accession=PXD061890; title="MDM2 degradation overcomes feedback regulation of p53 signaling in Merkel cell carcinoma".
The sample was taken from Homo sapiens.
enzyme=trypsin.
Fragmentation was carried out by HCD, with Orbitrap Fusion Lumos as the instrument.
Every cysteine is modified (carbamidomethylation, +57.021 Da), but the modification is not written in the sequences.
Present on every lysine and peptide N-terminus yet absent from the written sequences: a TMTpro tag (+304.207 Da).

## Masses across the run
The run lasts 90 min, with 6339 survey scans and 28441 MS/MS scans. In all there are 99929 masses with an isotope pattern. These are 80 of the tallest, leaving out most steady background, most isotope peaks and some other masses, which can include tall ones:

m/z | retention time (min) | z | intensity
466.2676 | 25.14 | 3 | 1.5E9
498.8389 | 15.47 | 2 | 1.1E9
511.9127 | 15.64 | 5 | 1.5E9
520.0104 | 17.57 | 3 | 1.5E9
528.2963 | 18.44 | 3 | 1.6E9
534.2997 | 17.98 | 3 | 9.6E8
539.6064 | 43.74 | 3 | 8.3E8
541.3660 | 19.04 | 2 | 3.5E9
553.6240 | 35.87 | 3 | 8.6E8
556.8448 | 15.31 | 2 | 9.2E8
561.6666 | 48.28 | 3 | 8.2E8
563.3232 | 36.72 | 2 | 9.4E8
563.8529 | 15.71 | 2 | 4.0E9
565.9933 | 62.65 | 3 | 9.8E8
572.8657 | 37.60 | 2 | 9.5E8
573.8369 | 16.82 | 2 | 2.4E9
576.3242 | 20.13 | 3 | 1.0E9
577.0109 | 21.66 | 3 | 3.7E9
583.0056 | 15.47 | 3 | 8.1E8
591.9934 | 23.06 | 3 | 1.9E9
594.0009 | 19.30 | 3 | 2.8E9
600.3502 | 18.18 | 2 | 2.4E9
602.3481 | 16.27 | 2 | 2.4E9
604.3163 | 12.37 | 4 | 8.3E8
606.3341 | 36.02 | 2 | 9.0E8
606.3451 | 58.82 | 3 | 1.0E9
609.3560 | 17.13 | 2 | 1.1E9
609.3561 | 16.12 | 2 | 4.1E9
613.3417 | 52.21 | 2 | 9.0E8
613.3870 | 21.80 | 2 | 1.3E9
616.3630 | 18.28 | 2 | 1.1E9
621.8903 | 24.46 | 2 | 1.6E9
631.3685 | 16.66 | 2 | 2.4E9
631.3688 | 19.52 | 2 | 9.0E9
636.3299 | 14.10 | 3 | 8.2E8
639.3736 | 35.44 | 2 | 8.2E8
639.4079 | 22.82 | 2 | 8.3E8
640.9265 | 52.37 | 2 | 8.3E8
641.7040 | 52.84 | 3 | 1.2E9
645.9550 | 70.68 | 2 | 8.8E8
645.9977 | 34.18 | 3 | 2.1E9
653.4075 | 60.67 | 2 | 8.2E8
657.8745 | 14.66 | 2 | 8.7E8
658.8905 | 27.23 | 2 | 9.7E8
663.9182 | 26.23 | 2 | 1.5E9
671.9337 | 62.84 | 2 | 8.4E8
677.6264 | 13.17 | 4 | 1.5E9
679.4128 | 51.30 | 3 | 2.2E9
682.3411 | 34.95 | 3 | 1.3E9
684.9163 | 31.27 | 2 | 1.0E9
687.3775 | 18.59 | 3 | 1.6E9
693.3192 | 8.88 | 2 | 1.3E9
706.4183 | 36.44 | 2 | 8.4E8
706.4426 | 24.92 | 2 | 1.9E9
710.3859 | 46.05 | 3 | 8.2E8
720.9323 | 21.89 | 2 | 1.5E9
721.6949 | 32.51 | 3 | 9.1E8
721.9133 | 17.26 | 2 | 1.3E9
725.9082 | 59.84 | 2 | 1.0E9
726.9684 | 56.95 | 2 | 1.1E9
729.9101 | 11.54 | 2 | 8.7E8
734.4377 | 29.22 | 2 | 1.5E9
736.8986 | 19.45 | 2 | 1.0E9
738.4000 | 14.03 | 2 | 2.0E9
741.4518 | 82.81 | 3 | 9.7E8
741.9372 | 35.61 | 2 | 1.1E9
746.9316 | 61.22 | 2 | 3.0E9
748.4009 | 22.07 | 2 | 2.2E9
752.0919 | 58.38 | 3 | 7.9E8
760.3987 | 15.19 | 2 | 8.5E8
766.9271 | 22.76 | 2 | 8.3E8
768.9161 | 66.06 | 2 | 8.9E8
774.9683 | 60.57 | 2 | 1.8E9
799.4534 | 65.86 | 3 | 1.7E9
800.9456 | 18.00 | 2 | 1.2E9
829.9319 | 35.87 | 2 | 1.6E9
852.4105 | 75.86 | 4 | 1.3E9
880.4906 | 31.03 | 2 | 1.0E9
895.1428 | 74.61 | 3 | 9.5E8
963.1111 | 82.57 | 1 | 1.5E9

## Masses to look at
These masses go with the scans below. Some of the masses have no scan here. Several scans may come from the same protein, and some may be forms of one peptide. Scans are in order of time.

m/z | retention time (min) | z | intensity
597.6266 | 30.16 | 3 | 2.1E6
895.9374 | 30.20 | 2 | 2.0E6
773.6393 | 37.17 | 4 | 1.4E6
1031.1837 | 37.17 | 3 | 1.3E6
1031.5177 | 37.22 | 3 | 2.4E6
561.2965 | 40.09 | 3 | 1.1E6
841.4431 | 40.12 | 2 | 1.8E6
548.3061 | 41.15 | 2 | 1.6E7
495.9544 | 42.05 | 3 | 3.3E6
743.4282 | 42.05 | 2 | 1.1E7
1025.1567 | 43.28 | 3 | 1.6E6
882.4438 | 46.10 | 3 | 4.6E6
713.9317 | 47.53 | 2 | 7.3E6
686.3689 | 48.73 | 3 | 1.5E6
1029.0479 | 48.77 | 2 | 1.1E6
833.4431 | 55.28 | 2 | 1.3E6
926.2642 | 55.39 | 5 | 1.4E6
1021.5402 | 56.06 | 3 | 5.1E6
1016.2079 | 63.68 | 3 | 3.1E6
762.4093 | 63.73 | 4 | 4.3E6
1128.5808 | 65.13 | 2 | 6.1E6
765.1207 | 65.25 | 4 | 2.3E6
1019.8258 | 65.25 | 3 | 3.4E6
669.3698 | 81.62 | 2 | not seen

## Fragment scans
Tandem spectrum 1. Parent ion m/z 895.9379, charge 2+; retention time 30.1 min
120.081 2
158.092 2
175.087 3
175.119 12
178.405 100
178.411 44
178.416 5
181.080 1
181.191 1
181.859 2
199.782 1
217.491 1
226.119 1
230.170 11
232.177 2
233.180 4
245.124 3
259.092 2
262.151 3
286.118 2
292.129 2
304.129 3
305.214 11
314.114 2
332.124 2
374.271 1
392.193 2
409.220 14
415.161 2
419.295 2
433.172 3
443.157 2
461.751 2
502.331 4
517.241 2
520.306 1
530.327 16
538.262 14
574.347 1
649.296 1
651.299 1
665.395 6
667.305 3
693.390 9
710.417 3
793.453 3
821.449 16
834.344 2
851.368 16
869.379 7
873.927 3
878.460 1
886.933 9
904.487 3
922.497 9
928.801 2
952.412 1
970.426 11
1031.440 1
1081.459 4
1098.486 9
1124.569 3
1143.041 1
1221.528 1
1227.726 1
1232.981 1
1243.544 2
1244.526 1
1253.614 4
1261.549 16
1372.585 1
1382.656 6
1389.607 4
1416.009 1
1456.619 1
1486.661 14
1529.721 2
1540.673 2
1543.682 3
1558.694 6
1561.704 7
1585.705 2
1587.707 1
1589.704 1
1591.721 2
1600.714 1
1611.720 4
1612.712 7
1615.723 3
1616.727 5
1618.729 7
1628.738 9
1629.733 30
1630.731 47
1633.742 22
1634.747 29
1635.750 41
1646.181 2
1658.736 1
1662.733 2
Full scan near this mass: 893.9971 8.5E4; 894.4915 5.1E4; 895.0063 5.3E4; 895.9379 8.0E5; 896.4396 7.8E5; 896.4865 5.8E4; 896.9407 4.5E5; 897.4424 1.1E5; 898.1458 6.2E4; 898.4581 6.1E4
Proposed sequence: PQYQTW(ox)EEFSR
P(correct): 0.90
Protein: Signal recognition particle 9 kDa protein (SRP9, P49458)
Matched peaks:
* 1261.549 = y9
* 530.327 = b2
* 821.449 = b4
* 851.368 = y6-H2O
* 538.262 = y4
* 409.220 = y3
* 175.119 = y1
* 970.426 = y7
* 305.214 = intact tag
* 1098.486 = y8
* 693.390 = b3
* 886.933 = precursor-H2O++
* 922.497 = b5
* 869.379 = y6
* 665.395 = a3
* 1382.656 = b8
* 502.331 = a2
* 1253.614 = b7
* 1081.459 = y8-NH3
* 1389.607 = y10
* 1124.569 = b6
* 245.124 = y2-NH3
* 793.453 = a4
* 262.151 = y2
* 904.487 = b5-H2O
* 667.305 = y5
* 433.172 = TW(ox)E internal
* 392.193 = y3-NH3
* 120.081 = immonium F
* 158.092 = y1-NH3
* 1529.721 = b9
* 1243.544 = y9-H2O
* 415.161 = TW(ox)E-H2O internal
* 1372.585 = y10-NH3
* 1244.526 = y9-NH3
* 952.412 = y7-H2O
* 649.296 = y5-H2O
* 374.271 = a1

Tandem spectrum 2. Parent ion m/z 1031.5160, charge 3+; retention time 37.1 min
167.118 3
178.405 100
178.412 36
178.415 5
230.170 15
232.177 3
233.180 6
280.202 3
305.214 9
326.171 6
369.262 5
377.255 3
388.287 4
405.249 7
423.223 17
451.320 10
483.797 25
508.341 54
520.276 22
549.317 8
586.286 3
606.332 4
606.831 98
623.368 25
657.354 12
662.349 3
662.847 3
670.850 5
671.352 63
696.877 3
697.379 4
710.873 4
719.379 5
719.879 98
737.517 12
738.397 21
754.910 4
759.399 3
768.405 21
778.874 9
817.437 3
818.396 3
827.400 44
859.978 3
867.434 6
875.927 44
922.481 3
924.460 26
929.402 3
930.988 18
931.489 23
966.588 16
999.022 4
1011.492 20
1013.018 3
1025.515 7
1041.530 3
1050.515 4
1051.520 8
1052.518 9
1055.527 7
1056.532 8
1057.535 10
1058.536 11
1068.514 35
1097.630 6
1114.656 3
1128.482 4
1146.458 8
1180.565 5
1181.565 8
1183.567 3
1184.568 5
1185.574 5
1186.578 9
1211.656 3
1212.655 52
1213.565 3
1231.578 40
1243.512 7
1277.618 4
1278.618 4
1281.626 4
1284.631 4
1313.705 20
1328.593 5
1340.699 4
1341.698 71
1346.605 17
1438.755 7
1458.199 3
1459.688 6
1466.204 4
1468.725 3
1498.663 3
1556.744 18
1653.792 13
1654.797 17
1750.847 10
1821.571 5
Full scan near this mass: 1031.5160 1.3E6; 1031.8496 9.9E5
Proposed sequence: KNDMDEPPPLDYGSGEDDGK at M+1
P(correct): 0.99
Protein: Chromodomain-helicase-DNA-binding protein 3 (CHD3, Q12873)
Matched peaks:
* 719.879 = b7++
* 606.831 = b5++
* 1341.698 = b6
* 671.352 = b6++
* 508.341 = y2
* 1212.655 = b5
* 875.927 = y14++
* 827.400 = y13++
* 1231.578 = y9
* 1068.514 = y8
* 924.460 = y6
* 623.368 = y3
* 483.797 = b3++
* 931.489 = b11++ M+1
* 520.276 = PPPLD internal
* 768.405 = b8++
* 738.397 = y4
* 1313.705 = a6
* 1011.492 = y7
* 1556.744 = y12
* 930.988 = b11++
* 1346.605 = y10
* 423.223 = PPLD internal
* 1654.797 = y13 M+1
* 966.588 = b3
* 1653.792 = y13
* 737.517 = b1
* 1750.847 = y14
* 451.320 = y1
* 305.214 = intact tag
* 778.874 = y12++
* 549.317 = b4++
* 1438.755 = b7
* 1025.515 = precursor-NH3+++
* 405.249 = PPPL internal
* 1097.630 = b4
* 1459.688 = y11
* 326.171 = PLD internal
* 867.434 = y5
* 369.262 = b1++
* 1328.593 = y10-H2O
* 710.873 = b7-H2O++
* 662.847 = b6-H2O++ M+1
* 922.481 = b11-NH3++
* 818.396 = y13-H2O++
* 1213.565 = y9-H2O
* 662.349 = b6-H2O++
* 759.399 = b8-H2O++
* 586.286 = PPLDY internal

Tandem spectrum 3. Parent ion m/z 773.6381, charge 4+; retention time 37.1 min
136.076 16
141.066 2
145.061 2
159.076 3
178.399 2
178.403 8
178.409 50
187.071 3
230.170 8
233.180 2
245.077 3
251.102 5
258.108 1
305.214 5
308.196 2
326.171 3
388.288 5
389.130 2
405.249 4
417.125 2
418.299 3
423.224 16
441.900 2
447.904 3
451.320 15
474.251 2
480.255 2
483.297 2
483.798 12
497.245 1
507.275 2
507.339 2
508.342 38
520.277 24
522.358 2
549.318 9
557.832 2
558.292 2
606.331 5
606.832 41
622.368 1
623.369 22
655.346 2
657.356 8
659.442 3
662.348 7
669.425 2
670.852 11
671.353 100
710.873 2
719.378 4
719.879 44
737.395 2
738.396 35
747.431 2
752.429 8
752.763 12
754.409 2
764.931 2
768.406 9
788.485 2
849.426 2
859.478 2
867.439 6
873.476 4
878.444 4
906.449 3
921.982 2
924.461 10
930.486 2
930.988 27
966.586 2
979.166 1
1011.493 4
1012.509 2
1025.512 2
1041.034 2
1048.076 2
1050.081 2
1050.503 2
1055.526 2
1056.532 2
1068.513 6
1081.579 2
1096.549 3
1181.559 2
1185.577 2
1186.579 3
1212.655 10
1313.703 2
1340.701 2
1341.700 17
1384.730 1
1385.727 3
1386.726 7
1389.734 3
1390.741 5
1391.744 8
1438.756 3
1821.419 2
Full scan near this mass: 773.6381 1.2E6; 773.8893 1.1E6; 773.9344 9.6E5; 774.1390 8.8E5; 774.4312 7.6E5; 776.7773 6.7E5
Proposed sequence: KNDMDEPPPLDYGSGEDDGK
P(correct): 0.99
Protein: Chromodomain-helicase-DNA-binding protein 3 (CHD3, Q12873)
Matched peaks:
* 671.353 = b6++
* 719.879 = b7++
* 606.832 = b5++
* 508.342 = y2
* 738.396 = y4
* 930.988 = b11++
* 520.277 = PPPLD internal
* 623.369 = y3
* 1341.700 = b6
* 136.076 = immonium Y
* 423.224 = PPLD internal
* 451.320 = y1
* 483.798 = b3++
* 1212.655 = b5
* 924.461 = y6
* 549.318 = b4++
* 768.406 = b8++
* 662.348 = b6-H2O++
* 1068.513 = y8
* 867.439 = y5
* 305.214 = intact tag
* 405.249 = PPPL internal
* 1011.493 = y7
* 873.476 = b10++
* 906.449 = y6-H2O
* 245.077 = DE internal
* 187.071 = GE internal
* 1438.756 = b7
* 159.076 = GE-CO internal
* 326.171 = PLD internal
* 921.982 = b11-H2O++
* 1313.703 = a6
* 966.586 = b3
* 389.130 = SGED internal
* 849.426 = y5-H2O
* 308.196 = PPL internal
* 1050.503 = y8-H2O
* 1041.034 = b13++
* 710.873 = b7-H2O++
* 145.061 = GS internal
* 417.125 = GEDD internal
* 497.245 = y7-H2O++

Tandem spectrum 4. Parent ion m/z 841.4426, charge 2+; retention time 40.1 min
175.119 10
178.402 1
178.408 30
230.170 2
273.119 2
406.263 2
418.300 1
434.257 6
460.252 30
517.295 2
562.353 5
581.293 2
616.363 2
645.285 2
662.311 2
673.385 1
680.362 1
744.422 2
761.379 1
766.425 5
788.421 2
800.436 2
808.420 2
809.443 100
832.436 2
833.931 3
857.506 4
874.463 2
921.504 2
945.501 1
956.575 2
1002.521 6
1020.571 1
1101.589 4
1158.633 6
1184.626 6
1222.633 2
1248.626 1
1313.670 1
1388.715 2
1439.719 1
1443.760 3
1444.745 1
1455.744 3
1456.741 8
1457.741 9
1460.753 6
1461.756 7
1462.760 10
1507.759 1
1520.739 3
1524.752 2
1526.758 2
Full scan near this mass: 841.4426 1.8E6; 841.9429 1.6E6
Proposed sequence: EM(ox)VGALVSDGLDR
P(correct): 0.99
Protein: Chromodomain-helicase-DNA-binding protein 3 (CHD3, Q12873)
Matched peaks:
* 809.443 = precursor-CH4SO++
* 460.252 = y4
* 175.119 = y1
* 434.257 = b1
* 1184.626 = y12-CH4SO
* 1002.521 = y10
* 1158.633 = b9-CH4SO
* 1101.589 = y11
* 857.506 = b6-CH4SO
* 1443.760 = b12-CH4SO
* 808.420 = b5
* 616.363 = b3-CH4SO
* 1222.633 = b9
* 956.575 = b7-CH4SO
* 662.311 = y6
* 744.422 = b5-CH4SO
* 517.295 = b2-CH4SO
* 406.263 = a1
* 921.504 = b6
* 273.119 = y2-NH3
* 581.293 = b2
* 874.463 = y8
* 832.436 = precursor-H2O++
* 645.285 = y6-NH3
* 673.385 = b4-CH4SO
* 945.501 = y9
* 761.379 = y7
* 680.362 = b3
* 1020.571 = b7
* 1507.759 = b12
* 1248.626 = y12

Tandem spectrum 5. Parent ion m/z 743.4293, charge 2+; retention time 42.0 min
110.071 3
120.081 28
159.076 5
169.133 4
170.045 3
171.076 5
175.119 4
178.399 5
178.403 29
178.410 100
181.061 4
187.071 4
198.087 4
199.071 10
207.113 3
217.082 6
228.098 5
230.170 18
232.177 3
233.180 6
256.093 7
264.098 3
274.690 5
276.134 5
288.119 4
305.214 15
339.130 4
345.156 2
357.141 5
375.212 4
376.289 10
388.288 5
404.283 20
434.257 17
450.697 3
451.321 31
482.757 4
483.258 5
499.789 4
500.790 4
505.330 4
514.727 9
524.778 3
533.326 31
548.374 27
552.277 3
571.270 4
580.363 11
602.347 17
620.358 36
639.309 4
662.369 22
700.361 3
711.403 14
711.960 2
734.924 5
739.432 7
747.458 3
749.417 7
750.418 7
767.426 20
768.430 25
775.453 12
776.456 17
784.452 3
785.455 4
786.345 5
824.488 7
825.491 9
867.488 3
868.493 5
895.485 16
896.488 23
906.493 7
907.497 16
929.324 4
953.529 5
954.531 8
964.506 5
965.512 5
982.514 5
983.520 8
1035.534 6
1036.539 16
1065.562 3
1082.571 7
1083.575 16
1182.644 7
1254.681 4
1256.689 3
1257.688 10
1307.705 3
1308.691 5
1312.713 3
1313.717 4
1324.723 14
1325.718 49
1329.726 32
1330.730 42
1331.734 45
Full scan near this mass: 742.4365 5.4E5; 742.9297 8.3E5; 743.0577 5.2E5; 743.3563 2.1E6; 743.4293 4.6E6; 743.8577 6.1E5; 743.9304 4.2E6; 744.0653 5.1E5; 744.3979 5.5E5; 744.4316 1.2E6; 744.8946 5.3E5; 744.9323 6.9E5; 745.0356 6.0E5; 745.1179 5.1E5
Proposed sequence: VEEIMEK
P(correct): 0.99
Protein: Protein phosphatase 1B (PPM1B, O75688)
Matched peaks:
* 533.326 = b2
* 451.321 = y1
* 662.369 = b3
* 404.283 = b1
* 305.214 = intact tag
* 711.403 = y3
* 775.453 = b4
* 580.363 = y2
* 376.289 = a1
* 906.493 = b5
* 1082.571 = y6
* 824.488 = y4
* 1035.534 = b6
* 953.529 = y5
* 505.330 = a2
* 747.458 = a4

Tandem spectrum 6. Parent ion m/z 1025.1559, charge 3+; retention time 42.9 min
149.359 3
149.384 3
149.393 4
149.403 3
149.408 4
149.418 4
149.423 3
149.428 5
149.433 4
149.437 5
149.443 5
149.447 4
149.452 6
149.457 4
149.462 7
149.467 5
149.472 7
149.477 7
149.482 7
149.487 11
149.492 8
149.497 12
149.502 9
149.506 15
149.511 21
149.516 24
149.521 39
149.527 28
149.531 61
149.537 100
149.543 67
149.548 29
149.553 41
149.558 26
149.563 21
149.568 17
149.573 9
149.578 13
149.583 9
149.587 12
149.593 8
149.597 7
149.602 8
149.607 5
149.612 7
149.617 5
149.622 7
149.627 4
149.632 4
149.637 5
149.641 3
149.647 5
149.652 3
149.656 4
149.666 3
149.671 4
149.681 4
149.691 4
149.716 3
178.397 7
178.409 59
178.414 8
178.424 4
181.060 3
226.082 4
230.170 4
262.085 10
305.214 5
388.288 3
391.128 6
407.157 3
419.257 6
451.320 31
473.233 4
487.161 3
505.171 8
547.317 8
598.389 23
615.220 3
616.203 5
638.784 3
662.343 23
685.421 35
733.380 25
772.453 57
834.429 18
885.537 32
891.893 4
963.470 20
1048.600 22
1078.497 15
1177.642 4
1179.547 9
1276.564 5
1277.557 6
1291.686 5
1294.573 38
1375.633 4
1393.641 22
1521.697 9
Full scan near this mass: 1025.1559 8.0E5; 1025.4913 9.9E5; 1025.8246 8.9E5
Proposed sequence: NQDATEDTDVQNM(ox)NEYLSSFK
P(correct): 0.99
Protein: Chromodomain-helicase-DNA-binding protein 3 (CHD3, Q12873)
Matched peaks:
* 772.453 = y4
* 1294.573 = b9
* 685.421 = y3
* 885.537 = y5
* 451.320 = y1
* 733.380 = b4
* 598.389 = y2
* 662.343 = b3
* 1393.641 = b10
* 1048.600 = y6
* 963.470 = b6
* 834.429 = b5
* 1078.497 = b7
* 1179.547 = b8
* 1521.697 = b11
* 505.171 = NM(ox)NE internal
* 547.317 = b2
* 419.257 = b1
* 391.128 = M(ox)NE internal
* 1277.557 = b9-NH3
* 1276.564 = b9-H2O
* 1291.686 = y8
* 305.214 = intact tag
* 1375.633 = b10-H2O
* 1177.642 = y7
* 407.157 = NEY internal

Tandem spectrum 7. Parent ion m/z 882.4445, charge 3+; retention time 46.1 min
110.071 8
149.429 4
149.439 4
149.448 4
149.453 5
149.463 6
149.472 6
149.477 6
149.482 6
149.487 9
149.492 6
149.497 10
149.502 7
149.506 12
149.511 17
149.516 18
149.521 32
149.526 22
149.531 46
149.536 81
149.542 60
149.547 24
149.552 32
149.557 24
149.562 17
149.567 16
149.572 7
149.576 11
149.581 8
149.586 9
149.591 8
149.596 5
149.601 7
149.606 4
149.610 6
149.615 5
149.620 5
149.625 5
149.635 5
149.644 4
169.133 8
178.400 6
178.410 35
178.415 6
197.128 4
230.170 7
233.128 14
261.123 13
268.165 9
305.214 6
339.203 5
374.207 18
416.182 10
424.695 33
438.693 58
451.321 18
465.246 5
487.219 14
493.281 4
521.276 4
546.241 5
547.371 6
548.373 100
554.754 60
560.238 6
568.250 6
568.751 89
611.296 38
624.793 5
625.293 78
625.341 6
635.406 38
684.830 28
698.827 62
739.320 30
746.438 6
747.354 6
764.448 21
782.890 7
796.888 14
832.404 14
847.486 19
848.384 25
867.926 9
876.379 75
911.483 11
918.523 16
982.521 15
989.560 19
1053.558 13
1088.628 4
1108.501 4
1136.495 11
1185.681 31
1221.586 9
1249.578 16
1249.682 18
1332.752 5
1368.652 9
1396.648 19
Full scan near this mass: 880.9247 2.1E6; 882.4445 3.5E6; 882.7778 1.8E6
Proposed sequence: CCNHPYLFPVAAM(ox)ESPK
P(correct): 0.99
Protein: Chromodomain-helicase-DNA-binding protein 3 (CHD3, Q12873)
Matched peaks:
* 548.373 = y2
* 568.751 = b6++
* 625.293 = b7++
* 876.379 = b4
* 698.827 = b8++
* 438.693 = b4++
* 635.406 = y3
* 1185.681 = y9-CH4SO
* 739.320 = b3
* 848.384 = a4
* 764.448 = y4
* 989.560 = y7-CH4SO
* 1396.648 = b8
* 847.486 = y5-CH4SO
* 1249.682 = y9
* 374.207 = PYL internal
* 451.321 = y1
* 918.523 = y6-CH4SO
* 1249.578 = b7
* 982.521 = y6
* 832.404 = b11++
* 796.888 = b10++
* 233.128 = PY-CO internal
* 487.219 = b5++
* 261.123 = PY internal
* 1053.558 = y7
* 911.483 = y5
* 1136.495 = b6
* 1221.586 = a7
* 268.165 = PVA internal
* 867.926 = b12++
* 1368.652 = a8
* 169.133 = PV-CO internal
* 110.071 = immonium H
* 746.438 = y4-H2O
* 747.354 = b9++
* 625.341 = y9++
* 560.238 = b6-NH3++
* 305.214 = intact tag
* 1332.752 = y10-CH4SO
* 465.246 = b1
* 339.203 = PVAA internal
* 1088.628 = y8-CH4SO
* 521.276 = PYLF internal
* 1108.501 = a6
* 197.128 = PV internal

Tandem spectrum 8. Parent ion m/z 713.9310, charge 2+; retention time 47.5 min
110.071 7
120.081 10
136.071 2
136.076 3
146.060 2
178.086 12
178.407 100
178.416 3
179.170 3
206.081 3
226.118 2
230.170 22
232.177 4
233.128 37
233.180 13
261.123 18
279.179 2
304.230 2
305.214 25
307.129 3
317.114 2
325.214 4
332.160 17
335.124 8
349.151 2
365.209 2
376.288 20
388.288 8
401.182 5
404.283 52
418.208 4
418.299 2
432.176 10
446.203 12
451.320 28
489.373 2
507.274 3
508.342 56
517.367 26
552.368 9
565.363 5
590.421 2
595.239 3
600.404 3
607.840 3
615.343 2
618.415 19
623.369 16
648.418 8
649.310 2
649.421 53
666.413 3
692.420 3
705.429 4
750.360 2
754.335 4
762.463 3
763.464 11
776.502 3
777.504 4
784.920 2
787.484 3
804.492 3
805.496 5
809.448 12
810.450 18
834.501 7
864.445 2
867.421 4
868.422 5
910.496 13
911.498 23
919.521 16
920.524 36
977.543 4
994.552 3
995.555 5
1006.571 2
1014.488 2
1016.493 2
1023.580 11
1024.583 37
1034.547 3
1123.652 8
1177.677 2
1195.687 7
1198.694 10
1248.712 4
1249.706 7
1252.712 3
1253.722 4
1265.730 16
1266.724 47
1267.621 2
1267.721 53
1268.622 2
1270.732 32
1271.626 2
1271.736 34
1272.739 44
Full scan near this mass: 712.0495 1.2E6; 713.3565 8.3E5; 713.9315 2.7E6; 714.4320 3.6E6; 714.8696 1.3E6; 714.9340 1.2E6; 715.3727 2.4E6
Proposed sequence: VLTWDGK
P(correct): 0.99
Protein: Ubiquitin carboxyl-terminal hydrolase 36 (USP36, Q9P275)
Matched peaks:
* 508.342 = y2
* 404.283 = b1
* 451.320 = y1
* 517.367 = b2
* 305.214 = intact tag
* 376.288 = a1
* 618.415 = b3
* 623.369 = y3
* 919.521 = b5
* 910.496 = y5
* 809.448 = y4
* 1023.580 = y6
* 600.404 = b3-H2O
* 804.492 = b4
* 776.502 = a4
* 590.421 = a3
* 489.373 = a2

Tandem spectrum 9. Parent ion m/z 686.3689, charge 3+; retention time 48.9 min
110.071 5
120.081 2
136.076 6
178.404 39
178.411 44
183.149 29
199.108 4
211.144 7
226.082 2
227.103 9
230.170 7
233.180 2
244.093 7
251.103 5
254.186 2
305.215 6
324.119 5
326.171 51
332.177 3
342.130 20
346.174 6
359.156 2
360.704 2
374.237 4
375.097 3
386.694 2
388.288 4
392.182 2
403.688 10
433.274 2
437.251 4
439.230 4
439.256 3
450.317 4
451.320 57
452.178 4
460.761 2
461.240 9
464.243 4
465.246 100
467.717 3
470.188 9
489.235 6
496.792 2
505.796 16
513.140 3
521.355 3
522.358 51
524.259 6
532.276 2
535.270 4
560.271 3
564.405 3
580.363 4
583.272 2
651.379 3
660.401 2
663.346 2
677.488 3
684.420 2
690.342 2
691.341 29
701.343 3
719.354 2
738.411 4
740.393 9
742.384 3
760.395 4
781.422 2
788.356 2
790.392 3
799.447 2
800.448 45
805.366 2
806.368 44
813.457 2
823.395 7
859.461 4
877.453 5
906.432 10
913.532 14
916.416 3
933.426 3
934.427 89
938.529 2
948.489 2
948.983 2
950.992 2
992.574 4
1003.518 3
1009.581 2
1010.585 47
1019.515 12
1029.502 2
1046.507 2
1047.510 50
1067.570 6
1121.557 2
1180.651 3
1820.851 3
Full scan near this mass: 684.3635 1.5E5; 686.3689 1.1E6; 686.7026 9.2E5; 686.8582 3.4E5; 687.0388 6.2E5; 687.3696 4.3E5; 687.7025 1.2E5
Proposed sequence: CPEDQLPLDYAK
P(correct): 0.99
Protein: TNF receptor-associated factor 4 (TRAF4, Q9BUZ4)
Matched peaks:
* 465.246 = b1
* 934.427 = b5
* 451.320 = y1
* 522.358 = y2
* 326.171 = PLD internal
* 1047.510 = b6
* 1010.585 = y6
* 800.448 = y4
* 806.368 = b4
* 691.341 = b3
* 183.149 = LP-CO internal
* 342.130 = PED internal
* 505.796 = y6++
* 913.532 = y5
* 1019.515 = a6
* 906.432 = a5
* 227.103 = PE internal
* 470.188 = PEDQ internal
* 211.144 = LP internal
* 244.093 = DQ internal
* 136.076 = immonium Y
* 305.215 = intact tag
* 489.235 = PLDY internal
* 324.119 = PED-H2O internal
* 199.108 = PE-CO internal
* 437.251 = a1
* 992.574 = y6-H2O
* 439.256 = LPLD internal
* 560.271 = PLDYA internal
* 916.416 = b5-H2O
* 496.792 = y6-H2O++
* 1029.502 = b6-H2O
* 583.272 = PEDQL internal
* 663.346 = a3
* 788.356 = b4-H2O
* 392.182 = LDY internal

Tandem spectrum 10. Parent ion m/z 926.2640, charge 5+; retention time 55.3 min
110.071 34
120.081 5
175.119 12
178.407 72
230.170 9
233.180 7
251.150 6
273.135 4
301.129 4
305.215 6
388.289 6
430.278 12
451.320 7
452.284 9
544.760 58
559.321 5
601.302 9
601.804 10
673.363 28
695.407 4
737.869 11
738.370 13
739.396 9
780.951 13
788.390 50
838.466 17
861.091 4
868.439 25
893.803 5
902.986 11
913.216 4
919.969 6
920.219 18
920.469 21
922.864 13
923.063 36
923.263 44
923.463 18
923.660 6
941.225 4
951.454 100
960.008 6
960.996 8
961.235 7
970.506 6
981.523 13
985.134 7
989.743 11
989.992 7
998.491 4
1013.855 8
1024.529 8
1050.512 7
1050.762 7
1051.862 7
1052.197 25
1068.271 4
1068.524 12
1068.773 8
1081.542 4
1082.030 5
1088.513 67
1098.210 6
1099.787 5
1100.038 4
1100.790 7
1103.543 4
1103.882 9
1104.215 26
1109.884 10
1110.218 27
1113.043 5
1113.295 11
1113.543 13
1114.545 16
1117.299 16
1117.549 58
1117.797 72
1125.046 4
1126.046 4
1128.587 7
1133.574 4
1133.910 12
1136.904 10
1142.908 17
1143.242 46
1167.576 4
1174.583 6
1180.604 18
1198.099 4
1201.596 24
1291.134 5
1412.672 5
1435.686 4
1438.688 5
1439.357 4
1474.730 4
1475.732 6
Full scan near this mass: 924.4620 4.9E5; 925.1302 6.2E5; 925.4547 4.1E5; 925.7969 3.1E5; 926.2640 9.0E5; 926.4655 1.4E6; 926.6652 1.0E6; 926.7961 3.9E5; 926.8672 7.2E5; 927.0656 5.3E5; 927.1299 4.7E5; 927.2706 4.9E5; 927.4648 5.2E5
Proposed sequence: FGTEELFKDENEGENKEEDSSVIHYDNEAIAR
P(correct): 0.99
Protein: Chromodomain-helicase-DNA-binding protein 3 (CHD3, Q12873)
Matched peaks:
* 951.454 = y8
* 1088.513 = y9
* 544.760 = y9++
* 788.390 = y7
* 1143.242 = b22+++ M+1
* 923.263 = precursor-NH3^5 M+2
* 923.063 = precursor-NH3^5 M+1
* 110.071 = immonium H
* 673.363 = y6
* 1110.218 = b21+++ M+1
* 868.439 = b5
* 1052.197 = b19+++ M+1
* 1201.596 = y10
* 1180.604 = b23+++
* 923.463 = precursor-NH3^5 M+3
* 838.466 = b9++
* 1142.908 = b22+++
* 780.951 = b8++
* 981.523 = b6
* 922.864 = precursor-NH3^5
* 738.370 = y13++ M+1
* 430.278 = y4
* 175.119 = y1
* 902.986 = b10++
* 737.869 = y13++
* 1109.884 = b21+++
* 601.804 = y10++ M+1
* 739.396 = b4
* 601.302 = y10++
* 452.284 = b1
* 1024.529 = b12++
* 1051.862 = b19+++
* 1128.587 = b7
* 1174.583 = b15++
* 970.506 = b17+++
* 1475.732 = y13 M+1
* 305.215 = intact tag
* 960.008 = b11++
* 251.150 = IH internal
* 559.321 = y5
* 120.081 = immonium F
* 1474.730 = y13
* 301.129 = HY internal
* 273.135 = HY-CO internal
* 695.407 = FKD internal

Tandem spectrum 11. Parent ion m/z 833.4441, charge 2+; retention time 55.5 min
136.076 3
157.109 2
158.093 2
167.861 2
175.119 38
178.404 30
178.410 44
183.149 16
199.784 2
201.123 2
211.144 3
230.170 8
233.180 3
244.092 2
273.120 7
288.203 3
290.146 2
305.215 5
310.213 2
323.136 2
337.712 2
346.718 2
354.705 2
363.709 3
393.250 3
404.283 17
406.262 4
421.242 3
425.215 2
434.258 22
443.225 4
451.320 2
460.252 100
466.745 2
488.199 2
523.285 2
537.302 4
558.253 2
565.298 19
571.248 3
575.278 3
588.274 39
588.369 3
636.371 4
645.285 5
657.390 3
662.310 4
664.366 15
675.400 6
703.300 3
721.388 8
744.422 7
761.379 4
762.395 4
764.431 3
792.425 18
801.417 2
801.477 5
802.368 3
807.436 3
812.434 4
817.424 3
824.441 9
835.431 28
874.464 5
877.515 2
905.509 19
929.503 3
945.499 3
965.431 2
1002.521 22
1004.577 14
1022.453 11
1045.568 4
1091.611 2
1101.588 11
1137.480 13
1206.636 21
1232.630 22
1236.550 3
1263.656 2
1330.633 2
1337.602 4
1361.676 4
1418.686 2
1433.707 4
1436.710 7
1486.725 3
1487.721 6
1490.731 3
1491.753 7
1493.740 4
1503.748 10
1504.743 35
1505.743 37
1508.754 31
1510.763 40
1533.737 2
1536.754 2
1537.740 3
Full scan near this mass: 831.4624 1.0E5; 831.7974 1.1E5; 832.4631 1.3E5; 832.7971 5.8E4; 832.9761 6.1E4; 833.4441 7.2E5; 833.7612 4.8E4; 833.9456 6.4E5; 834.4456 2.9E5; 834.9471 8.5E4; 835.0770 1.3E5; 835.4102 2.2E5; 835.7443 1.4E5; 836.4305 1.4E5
Compared with scan 4, the neutral mass is about 16.00 Da lighter. Shared peaks include scan 4's y1, y4, y6, y7, y8, y9, y10 and y11. Moved by the same mass: scan 4's b2 to 565.298, b3 to 664.366, b5 to 792.425, b6 to 905.509, b7 to 1004.577.
Proposed sequence: EMVGALVSDGLDR
P(correct): 0.99
Protein: Chromodomain-helicase-DNA-binding protein 3 (CHD3, Q12873)
Matched peaks:
* 460.252 = y4
* 175.119 = y1
* 434.258 = b1
* 1002.521 = y10
* 1232.630 = y12
* 1206.636 = b9
* 905.509 = b6
* 565.298 = b2
* 792.425 = b5
* 664.366 = b3
* 1004.577 = b7
* 1101.588 = y11
* 824.441 = precursor-H2O++
* 721.388 = b4
* 273.120 = y2-NH3
* 305.215 = intact tag
* 874.464 = y8
* 645.285 = y6-NH3
* 443.225 = y4-NH3
* 662.310 = y6
* 406.262 = a1
* 636.371 = a3
* 761.379 = y7
* 537.302 = a2
* 945.499 = y9
* 575.278 = y5
* 764.431 = a5
* 290.146 = y2
* 1091.611 = b8
* 1263.656 = b10
* 558.253 = y5-NH3
* 877.515 = a6
* 158.093 = y1-NH3
* 157.109 = y1-H2O

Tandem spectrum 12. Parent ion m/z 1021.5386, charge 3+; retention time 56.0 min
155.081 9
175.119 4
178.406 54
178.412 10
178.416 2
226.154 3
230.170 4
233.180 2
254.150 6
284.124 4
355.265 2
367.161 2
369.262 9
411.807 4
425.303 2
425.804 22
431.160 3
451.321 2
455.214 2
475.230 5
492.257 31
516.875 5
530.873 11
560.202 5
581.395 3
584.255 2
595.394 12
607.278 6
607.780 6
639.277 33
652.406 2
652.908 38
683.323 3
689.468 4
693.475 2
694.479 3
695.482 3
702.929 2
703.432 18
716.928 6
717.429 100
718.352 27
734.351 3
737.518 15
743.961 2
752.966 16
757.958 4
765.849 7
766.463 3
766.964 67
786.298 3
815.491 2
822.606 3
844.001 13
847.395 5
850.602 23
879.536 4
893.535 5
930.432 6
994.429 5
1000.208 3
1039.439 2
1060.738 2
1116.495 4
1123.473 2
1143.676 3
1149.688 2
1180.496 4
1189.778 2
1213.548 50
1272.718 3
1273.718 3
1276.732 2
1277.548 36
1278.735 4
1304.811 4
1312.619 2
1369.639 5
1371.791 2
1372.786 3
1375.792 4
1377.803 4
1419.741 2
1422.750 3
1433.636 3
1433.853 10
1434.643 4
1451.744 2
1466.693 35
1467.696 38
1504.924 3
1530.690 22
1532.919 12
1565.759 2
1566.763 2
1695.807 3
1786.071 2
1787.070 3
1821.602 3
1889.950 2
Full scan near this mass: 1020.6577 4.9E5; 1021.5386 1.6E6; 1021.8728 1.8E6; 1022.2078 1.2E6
Proposed sequence: KIPLEDEVPGVPGEM(ox)EPEPGYR
P(correct): 0.99
Protein: Chromodomain-helicase-DNA-binding protein 3 (CHD3, Q12873)
Matched peaks:
* 717.429 = b7++
* 766.964 = b8++
* 1213.548 = y11-CH4SO
* 1467.696 = y14-CH4SO M+1
* 652.908 = b6++
* 1277.548 = y11
* 1466.693 = y14-CH4SO
* 639.277 = y11++
* 492.257 = y4
* 718.352 = y6
* 850.602 = b2
* 1530.690 = y14
* 425.804 = b2++
* 737.518 = b1
* 844.001 = b10++
* 595.394 = b5++
* 1532.919 = b8
* 530.873 = b4++
* 1433.853 = b7
* 155.081 = PG internal
* 369.262 = b1++
* 765.849 = y14++
* 254.150 = VPG internal
* 607.780 = y11-CH4SO++ M+1
* 930.432 = y8-CH4SO
* 607.278 = y11-CH4SO++
* 475.230 = y4-NH3
* 847.395 = y7
* 893.535 = b11++
* 560.202 = PGEM(ox)E internal
* 1369.639 = y13-CH4SO
* 994.429 = y8
* 1116.495 = y10-CH4SO
* 1304.811 = b6
* 175.119 = y1
* 1180.496 = y10
* 284.124 = PGE internal
* 757.958 = b8-H2O++
* 1434.643 = y13 M+1
* 822.606 = a2
* 1000.208 = precursor-CH4SO+++
* 1433.636 = y13
* 1504.924 = a8
* 1787.070 = b11 M+1
* 431.160 = PGEM(ox) internal
* 683.323 = PLEDEV internal
* 1189.778 = b5
* 1312.619 = y12-CH4SO
* 584.255 = PLEDE internal
* 1123.473 = y9
* 815.491 = b9++
* 1060.738 = b4
* 455.214 = PLED internal
* 1566.763 = y15-CH4SO M+1
* 1786.071 = b11
* 1565.759 = y15-CH4SO

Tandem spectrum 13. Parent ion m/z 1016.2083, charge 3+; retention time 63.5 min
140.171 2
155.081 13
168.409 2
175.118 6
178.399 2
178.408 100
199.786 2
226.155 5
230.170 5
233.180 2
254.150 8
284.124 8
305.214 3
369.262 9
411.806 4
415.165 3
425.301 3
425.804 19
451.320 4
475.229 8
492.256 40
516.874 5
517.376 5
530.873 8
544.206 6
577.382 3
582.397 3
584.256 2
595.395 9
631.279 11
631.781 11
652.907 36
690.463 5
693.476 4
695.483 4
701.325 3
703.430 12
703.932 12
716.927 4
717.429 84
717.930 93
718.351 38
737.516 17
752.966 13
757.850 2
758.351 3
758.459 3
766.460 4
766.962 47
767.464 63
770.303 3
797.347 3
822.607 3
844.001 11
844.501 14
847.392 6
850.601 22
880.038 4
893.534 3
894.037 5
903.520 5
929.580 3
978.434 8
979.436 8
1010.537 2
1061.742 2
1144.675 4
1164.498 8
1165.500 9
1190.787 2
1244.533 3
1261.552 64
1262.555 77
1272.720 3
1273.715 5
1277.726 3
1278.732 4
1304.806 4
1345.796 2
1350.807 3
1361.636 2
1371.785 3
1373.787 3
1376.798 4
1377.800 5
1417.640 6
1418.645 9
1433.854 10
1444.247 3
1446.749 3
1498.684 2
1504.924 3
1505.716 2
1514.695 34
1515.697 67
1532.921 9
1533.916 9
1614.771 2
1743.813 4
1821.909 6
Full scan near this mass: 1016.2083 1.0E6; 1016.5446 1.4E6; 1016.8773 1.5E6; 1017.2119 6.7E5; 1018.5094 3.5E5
Relative to scan 12, the neutral mass is about 15.99 Da lighter. Recurring here: that scan's b8, b8++, b10++, b11++, y1, y4, y6 and y7. Moved by the same mass, divided by the ion's charge: that scan's y8 to 978.434, y10 to 1164.498, y11 to 1261.552, y11++ to 631.279, y13 to 1417.640.
Proposed sequence: KIPLEDEVPGVPGEMEPEPGYR
P(correct): 0.99
Protein: Chromodomain-helicase-DNA-binding protein 3 (CHD3, Q12873)
Matched peaks:
* 717.930 = b7++ M+1
* 717.429 = b7++
* 1262.555 = y11 M+1
* 1261.552 = y11
* 767.464 = b8++ M+1
* 766.962 = b8++
* 492.256 = y4
* 718.351 = y6
* 652.907 = b6++
* 1514.695 = y14
* 850.601 = b2
* 425.804 = b2++
* 737.516 = b1
* 844.501 = b10++ M+1
* 155.081 = PG internal
* 844.001 = b10++
* 631.781 = y11++ M+1
* 631.279 = y11++
* 1433.854 = b7
* 595.395 = b5++
* 1165.500 = y10 M+1
* 1533.916 = b8 M+1
* 1418.645 = y13 M+1
* 369.262 = b1++
* 1532.921 = b8
* 1164.498 = y10
* 284.124 = PGE internal
* 530.873 = b4++
* 979.436 = y8 M+1
* 254.150 = VPG internal
* 978.434 = y8
* 475.229 = y4-NH3
* 175.118 = y1
* 847.392 = y7
* 544.206 = PGEME internal
* 1417.640 = y13
* 894.037 = b11++ M+1
* 1304.806 = b6
* 1504.924 = a8
* 758.351 = y14++ M+1
* 1244.533 = y11-NH3
* 415.165 = PGEM internal
* 822.607 = a2
* 701.325 = y6-NH3
* 893.534 = b11++
* 305.214 = intact tag
* 757.850 = y14++
* 1010.537 = precursor-NH3+++
* 584.256 = PLEDE internal

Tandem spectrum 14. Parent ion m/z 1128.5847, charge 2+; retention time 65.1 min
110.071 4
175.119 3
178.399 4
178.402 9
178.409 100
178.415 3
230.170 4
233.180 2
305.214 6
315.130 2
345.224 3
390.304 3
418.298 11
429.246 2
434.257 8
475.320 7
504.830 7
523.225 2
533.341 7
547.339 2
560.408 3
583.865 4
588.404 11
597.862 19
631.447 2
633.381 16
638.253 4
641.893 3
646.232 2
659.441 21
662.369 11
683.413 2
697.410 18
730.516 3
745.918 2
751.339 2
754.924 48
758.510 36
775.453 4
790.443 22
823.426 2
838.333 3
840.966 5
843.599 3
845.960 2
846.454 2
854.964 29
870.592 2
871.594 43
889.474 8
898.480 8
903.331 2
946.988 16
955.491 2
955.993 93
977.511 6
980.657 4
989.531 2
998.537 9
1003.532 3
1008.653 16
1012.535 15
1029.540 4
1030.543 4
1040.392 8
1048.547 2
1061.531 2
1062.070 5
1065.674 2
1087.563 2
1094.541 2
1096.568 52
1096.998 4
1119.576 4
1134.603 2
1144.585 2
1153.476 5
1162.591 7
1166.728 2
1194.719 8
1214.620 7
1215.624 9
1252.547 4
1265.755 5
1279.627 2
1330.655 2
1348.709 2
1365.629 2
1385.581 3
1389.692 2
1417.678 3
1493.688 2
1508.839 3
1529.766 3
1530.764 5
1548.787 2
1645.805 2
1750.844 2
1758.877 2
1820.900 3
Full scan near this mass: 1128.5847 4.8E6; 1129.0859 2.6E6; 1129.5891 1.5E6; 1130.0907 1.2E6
Proposed sequence: not identified

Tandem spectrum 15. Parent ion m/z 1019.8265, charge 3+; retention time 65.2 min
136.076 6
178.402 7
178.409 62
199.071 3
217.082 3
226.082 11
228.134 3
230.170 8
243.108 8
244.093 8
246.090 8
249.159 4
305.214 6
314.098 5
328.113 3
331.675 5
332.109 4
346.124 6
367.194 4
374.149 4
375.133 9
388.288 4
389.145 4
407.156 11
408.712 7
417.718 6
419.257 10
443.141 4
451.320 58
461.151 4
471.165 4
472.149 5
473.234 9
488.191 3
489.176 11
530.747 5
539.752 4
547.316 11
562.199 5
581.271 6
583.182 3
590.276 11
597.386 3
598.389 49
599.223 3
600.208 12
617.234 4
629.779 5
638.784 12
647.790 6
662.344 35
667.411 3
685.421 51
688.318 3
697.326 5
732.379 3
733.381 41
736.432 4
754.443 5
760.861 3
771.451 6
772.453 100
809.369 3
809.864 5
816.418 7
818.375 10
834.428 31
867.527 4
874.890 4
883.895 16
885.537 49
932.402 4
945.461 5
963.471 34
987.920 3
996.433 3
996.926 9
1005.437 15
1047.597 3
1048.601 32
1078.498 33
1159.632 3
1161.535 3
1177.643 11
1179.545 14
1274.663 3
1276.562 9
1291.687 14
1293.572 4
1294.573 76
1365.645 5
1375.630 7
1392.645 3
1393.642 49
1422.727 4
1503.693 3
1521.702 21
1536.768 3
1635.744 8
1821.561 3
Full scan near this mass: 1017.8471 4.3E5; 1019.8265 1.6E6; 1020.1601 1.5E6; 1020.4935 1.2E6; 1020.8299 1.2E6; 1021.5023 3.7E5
Against scan 6, this peptide measures about 15.99 Da lighter. The peaks in common include that scan's y1, y2, y3, y4, y5, y6, y7 and y8.
Proposed sequence: NQDATEDTDVQNMNEYLSSFK
P(correct): 0.99
Protein: Chromodomain-helicase-DNA-binding protein 3 (CHD3, Q12873)
Matched peaks:
* 772.453 = y4
* 1294.573 = b9
* 451.320 = y1
* 685.421 = y3
* 885.537 = y5
* 1393.642 = b10
* 598.389 = y2
* 733.381 = b4
* 662.344 = b3
* 963.471 = b6
* 1078.498 = b7
* 1048.601 = y6
* 834.428 = b5
* 1521.702 = b11
* 1179.545 = b8
* 1291.687 = y8
* 1177.643 = y7
* 547.316 = b2
* 489.176 = NMNE internal
* 407.156 = NEY internal
* 419.257 = b1
* 1276.562 = b9-H2O
* 375.133 = MNE internal
* 244.093 = QD internal
* 246.090 = NM internal
* 243.108 = QN internal
* 1635.744 = b12
* 816.418 = b5-H2O
* 1375.630 = b10-H2O
* 136.076 = immonium Y
* 305.214 = intact tag
* 346.124 = TED internal
* 945.461 = b6-H2O
* 314.098 = DTD-H2O internal
* 754.443 = y4-H2O
* 1365.645 = a10
* 1422.727 = y9
* 461.151 = EDTD internal
* 332.109 = DTD internal
* 389.145 = NEY-H2O internal
* 374.149 = QNM internal
* 867.527 = y5-H2O
* 1159.632 = y7-H2O
* 1536.768 = y10
* 228.134 = VQ internal
* 1503.693 = b11-H2O
* 1161.535 = b8-H2O
* 199.071 = DT-H2O internal
* 667.411 = y3-H2O
* 1274.663 = y8-NH3
* 217.082 = DT internal
* 328.113 = TED-H2O internal
* 488.191 = QNMN internal

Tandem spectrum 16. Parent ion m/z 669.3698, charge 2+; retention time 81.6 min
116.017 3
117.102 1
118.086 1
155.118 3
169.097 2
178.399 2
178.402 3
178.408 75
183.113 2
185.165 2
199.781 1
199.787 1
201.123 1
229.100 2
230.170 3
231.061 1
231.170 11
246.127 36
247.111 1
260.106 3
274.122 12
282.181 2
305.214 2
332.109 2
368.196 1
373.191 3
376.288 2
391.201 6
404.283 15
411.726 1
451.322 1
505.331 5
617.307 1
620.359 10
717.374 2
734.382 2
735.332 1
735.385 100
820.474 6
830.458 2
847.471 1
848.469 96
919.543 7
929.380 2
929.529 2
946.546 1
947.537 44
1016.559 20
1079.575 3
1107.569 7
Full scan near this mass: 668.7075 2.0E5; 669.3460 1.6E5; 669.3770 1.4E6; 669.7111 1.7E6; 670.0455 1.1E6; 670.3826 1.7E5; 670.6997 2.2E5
Proposed sequence: VTDDLVCLV
P(correct): 0.99
Protein: Signal recognition particle 9 kDa protein (SRP9, P49458)
Matched peaks:
* 735.385 = b4
* 848.469 = b5
* 947.537 = b6
* 246.127 = CL-CO internal
* 404.283 = b1
* 274.122 = CL internal
* 231.170 = y2
* 620.359 = b3
* 1107.569 = b7
* 919.543 = a6
* 391.201 = y3
* 820.474 = a5
* 505.331 = b2
* 1079.575 = a7
* 260.106 = VC internal
* 373.191 = y3-H2O
* 332.109 = TDD internal
* 830.458 = b5-H2O
* 929.529 = b6-H2O
* 376.288 = a1
* 717.374 = b4-H2O
* 305.214 = intact tag
* 118.086 = y1
* 231.061 = DD internal

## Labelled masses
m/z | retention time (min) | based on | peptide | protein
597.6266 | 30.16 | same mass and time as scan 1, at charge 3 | PQYQTW(ox)EEFSR | SRP9
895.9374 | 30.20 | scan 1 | PQYQTW(ox)EEFSR | SRP9
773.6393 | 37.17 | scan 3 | KNDMDEPPPLDYGSGEDDGK | CHD3
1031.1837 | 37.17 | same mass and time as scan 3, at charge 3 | KNDMDEPPPLDYGSGEDDGK | CHD3
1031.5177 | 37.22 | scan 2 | KNDMDEPPPLDYGSGEDDGK at M+1 | CHD3
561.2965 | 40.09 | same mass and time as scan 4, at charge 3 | EM(ox)VGALVSDGLDR | CHD3
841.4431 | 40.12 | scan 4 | EM(ox)VGALVSDGLDR | CHD3
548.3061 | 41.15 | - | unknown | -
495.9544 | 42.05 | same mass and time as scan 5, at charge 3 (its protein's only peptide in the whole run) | VEEIMEK | PPM1B (rests on one peptide)
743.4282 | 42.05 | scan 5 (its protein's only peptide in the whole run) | VEEIMEK | PPM1B (rests on one peptide)
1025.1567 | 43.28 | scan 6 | NQDATEDTDVQNM(ox)NEYLSSFK | CHD3
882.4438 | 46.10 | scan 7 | CCNHPYLFPVAAM(ox)ESPK | CHD3
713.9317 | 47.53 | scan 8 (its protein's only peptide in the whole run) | VLTWDGK | USP36 (rests on one peptide)
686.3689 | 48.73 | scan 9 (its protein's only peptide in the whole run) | CPEDQLPLDYAK | TRAF4 (rests on one peptide)
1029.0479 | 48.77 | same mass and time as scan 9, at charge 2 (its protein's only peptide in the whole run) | CPEDQLPLDYAK | TRAF4 (rests on one peptide)
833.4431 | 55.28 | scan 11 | EMVGALVSDGLDR | CHD3
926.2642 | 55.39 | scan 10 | FGTEELFKDENEGENKEEDSSVIHYDNEAIAR | CHD3
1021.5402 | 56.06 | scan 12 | KIPLEDEVPGVPGEM(ox)EPEPGYR | CHD3
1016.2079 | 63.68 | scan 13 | KIPLEDEVPGVPGEMEPEPGYR | CHD3
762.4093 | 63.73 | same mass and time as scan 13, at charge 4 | KIPLEDEVPGVPGEMEPEPGYR | CHD3
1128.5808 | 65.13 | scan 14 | unknown | -
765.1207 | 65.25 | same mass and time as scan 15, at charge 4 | NQDATEDTDVQNMNEYLSSFK | CHD3
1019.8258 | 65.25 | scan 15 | NQDATEDTDVQNMNEYLSSFK | CHD3
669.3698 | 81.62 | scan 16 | VTDDLVCLV | SRP9

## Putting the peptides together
- Scans 1 and 16: 2 peptides of Signal recognition particle 9 kDa protein (SRP9, P49458). These scans cover residues 2-12 and 42-50 of its 86 residues.
- Scans 2, 3, 4, 6, 7, 10, 11, 12, 13 and 15: 6 peptides of Chromodomain-helicase-DNA-binding protein 3 (CHD3, Q12873). These scans cover residues 584-603, 1028-1044, 1231-1262, 1267-1287, 1614-1635 and 1975-1987 of its 2000 residues.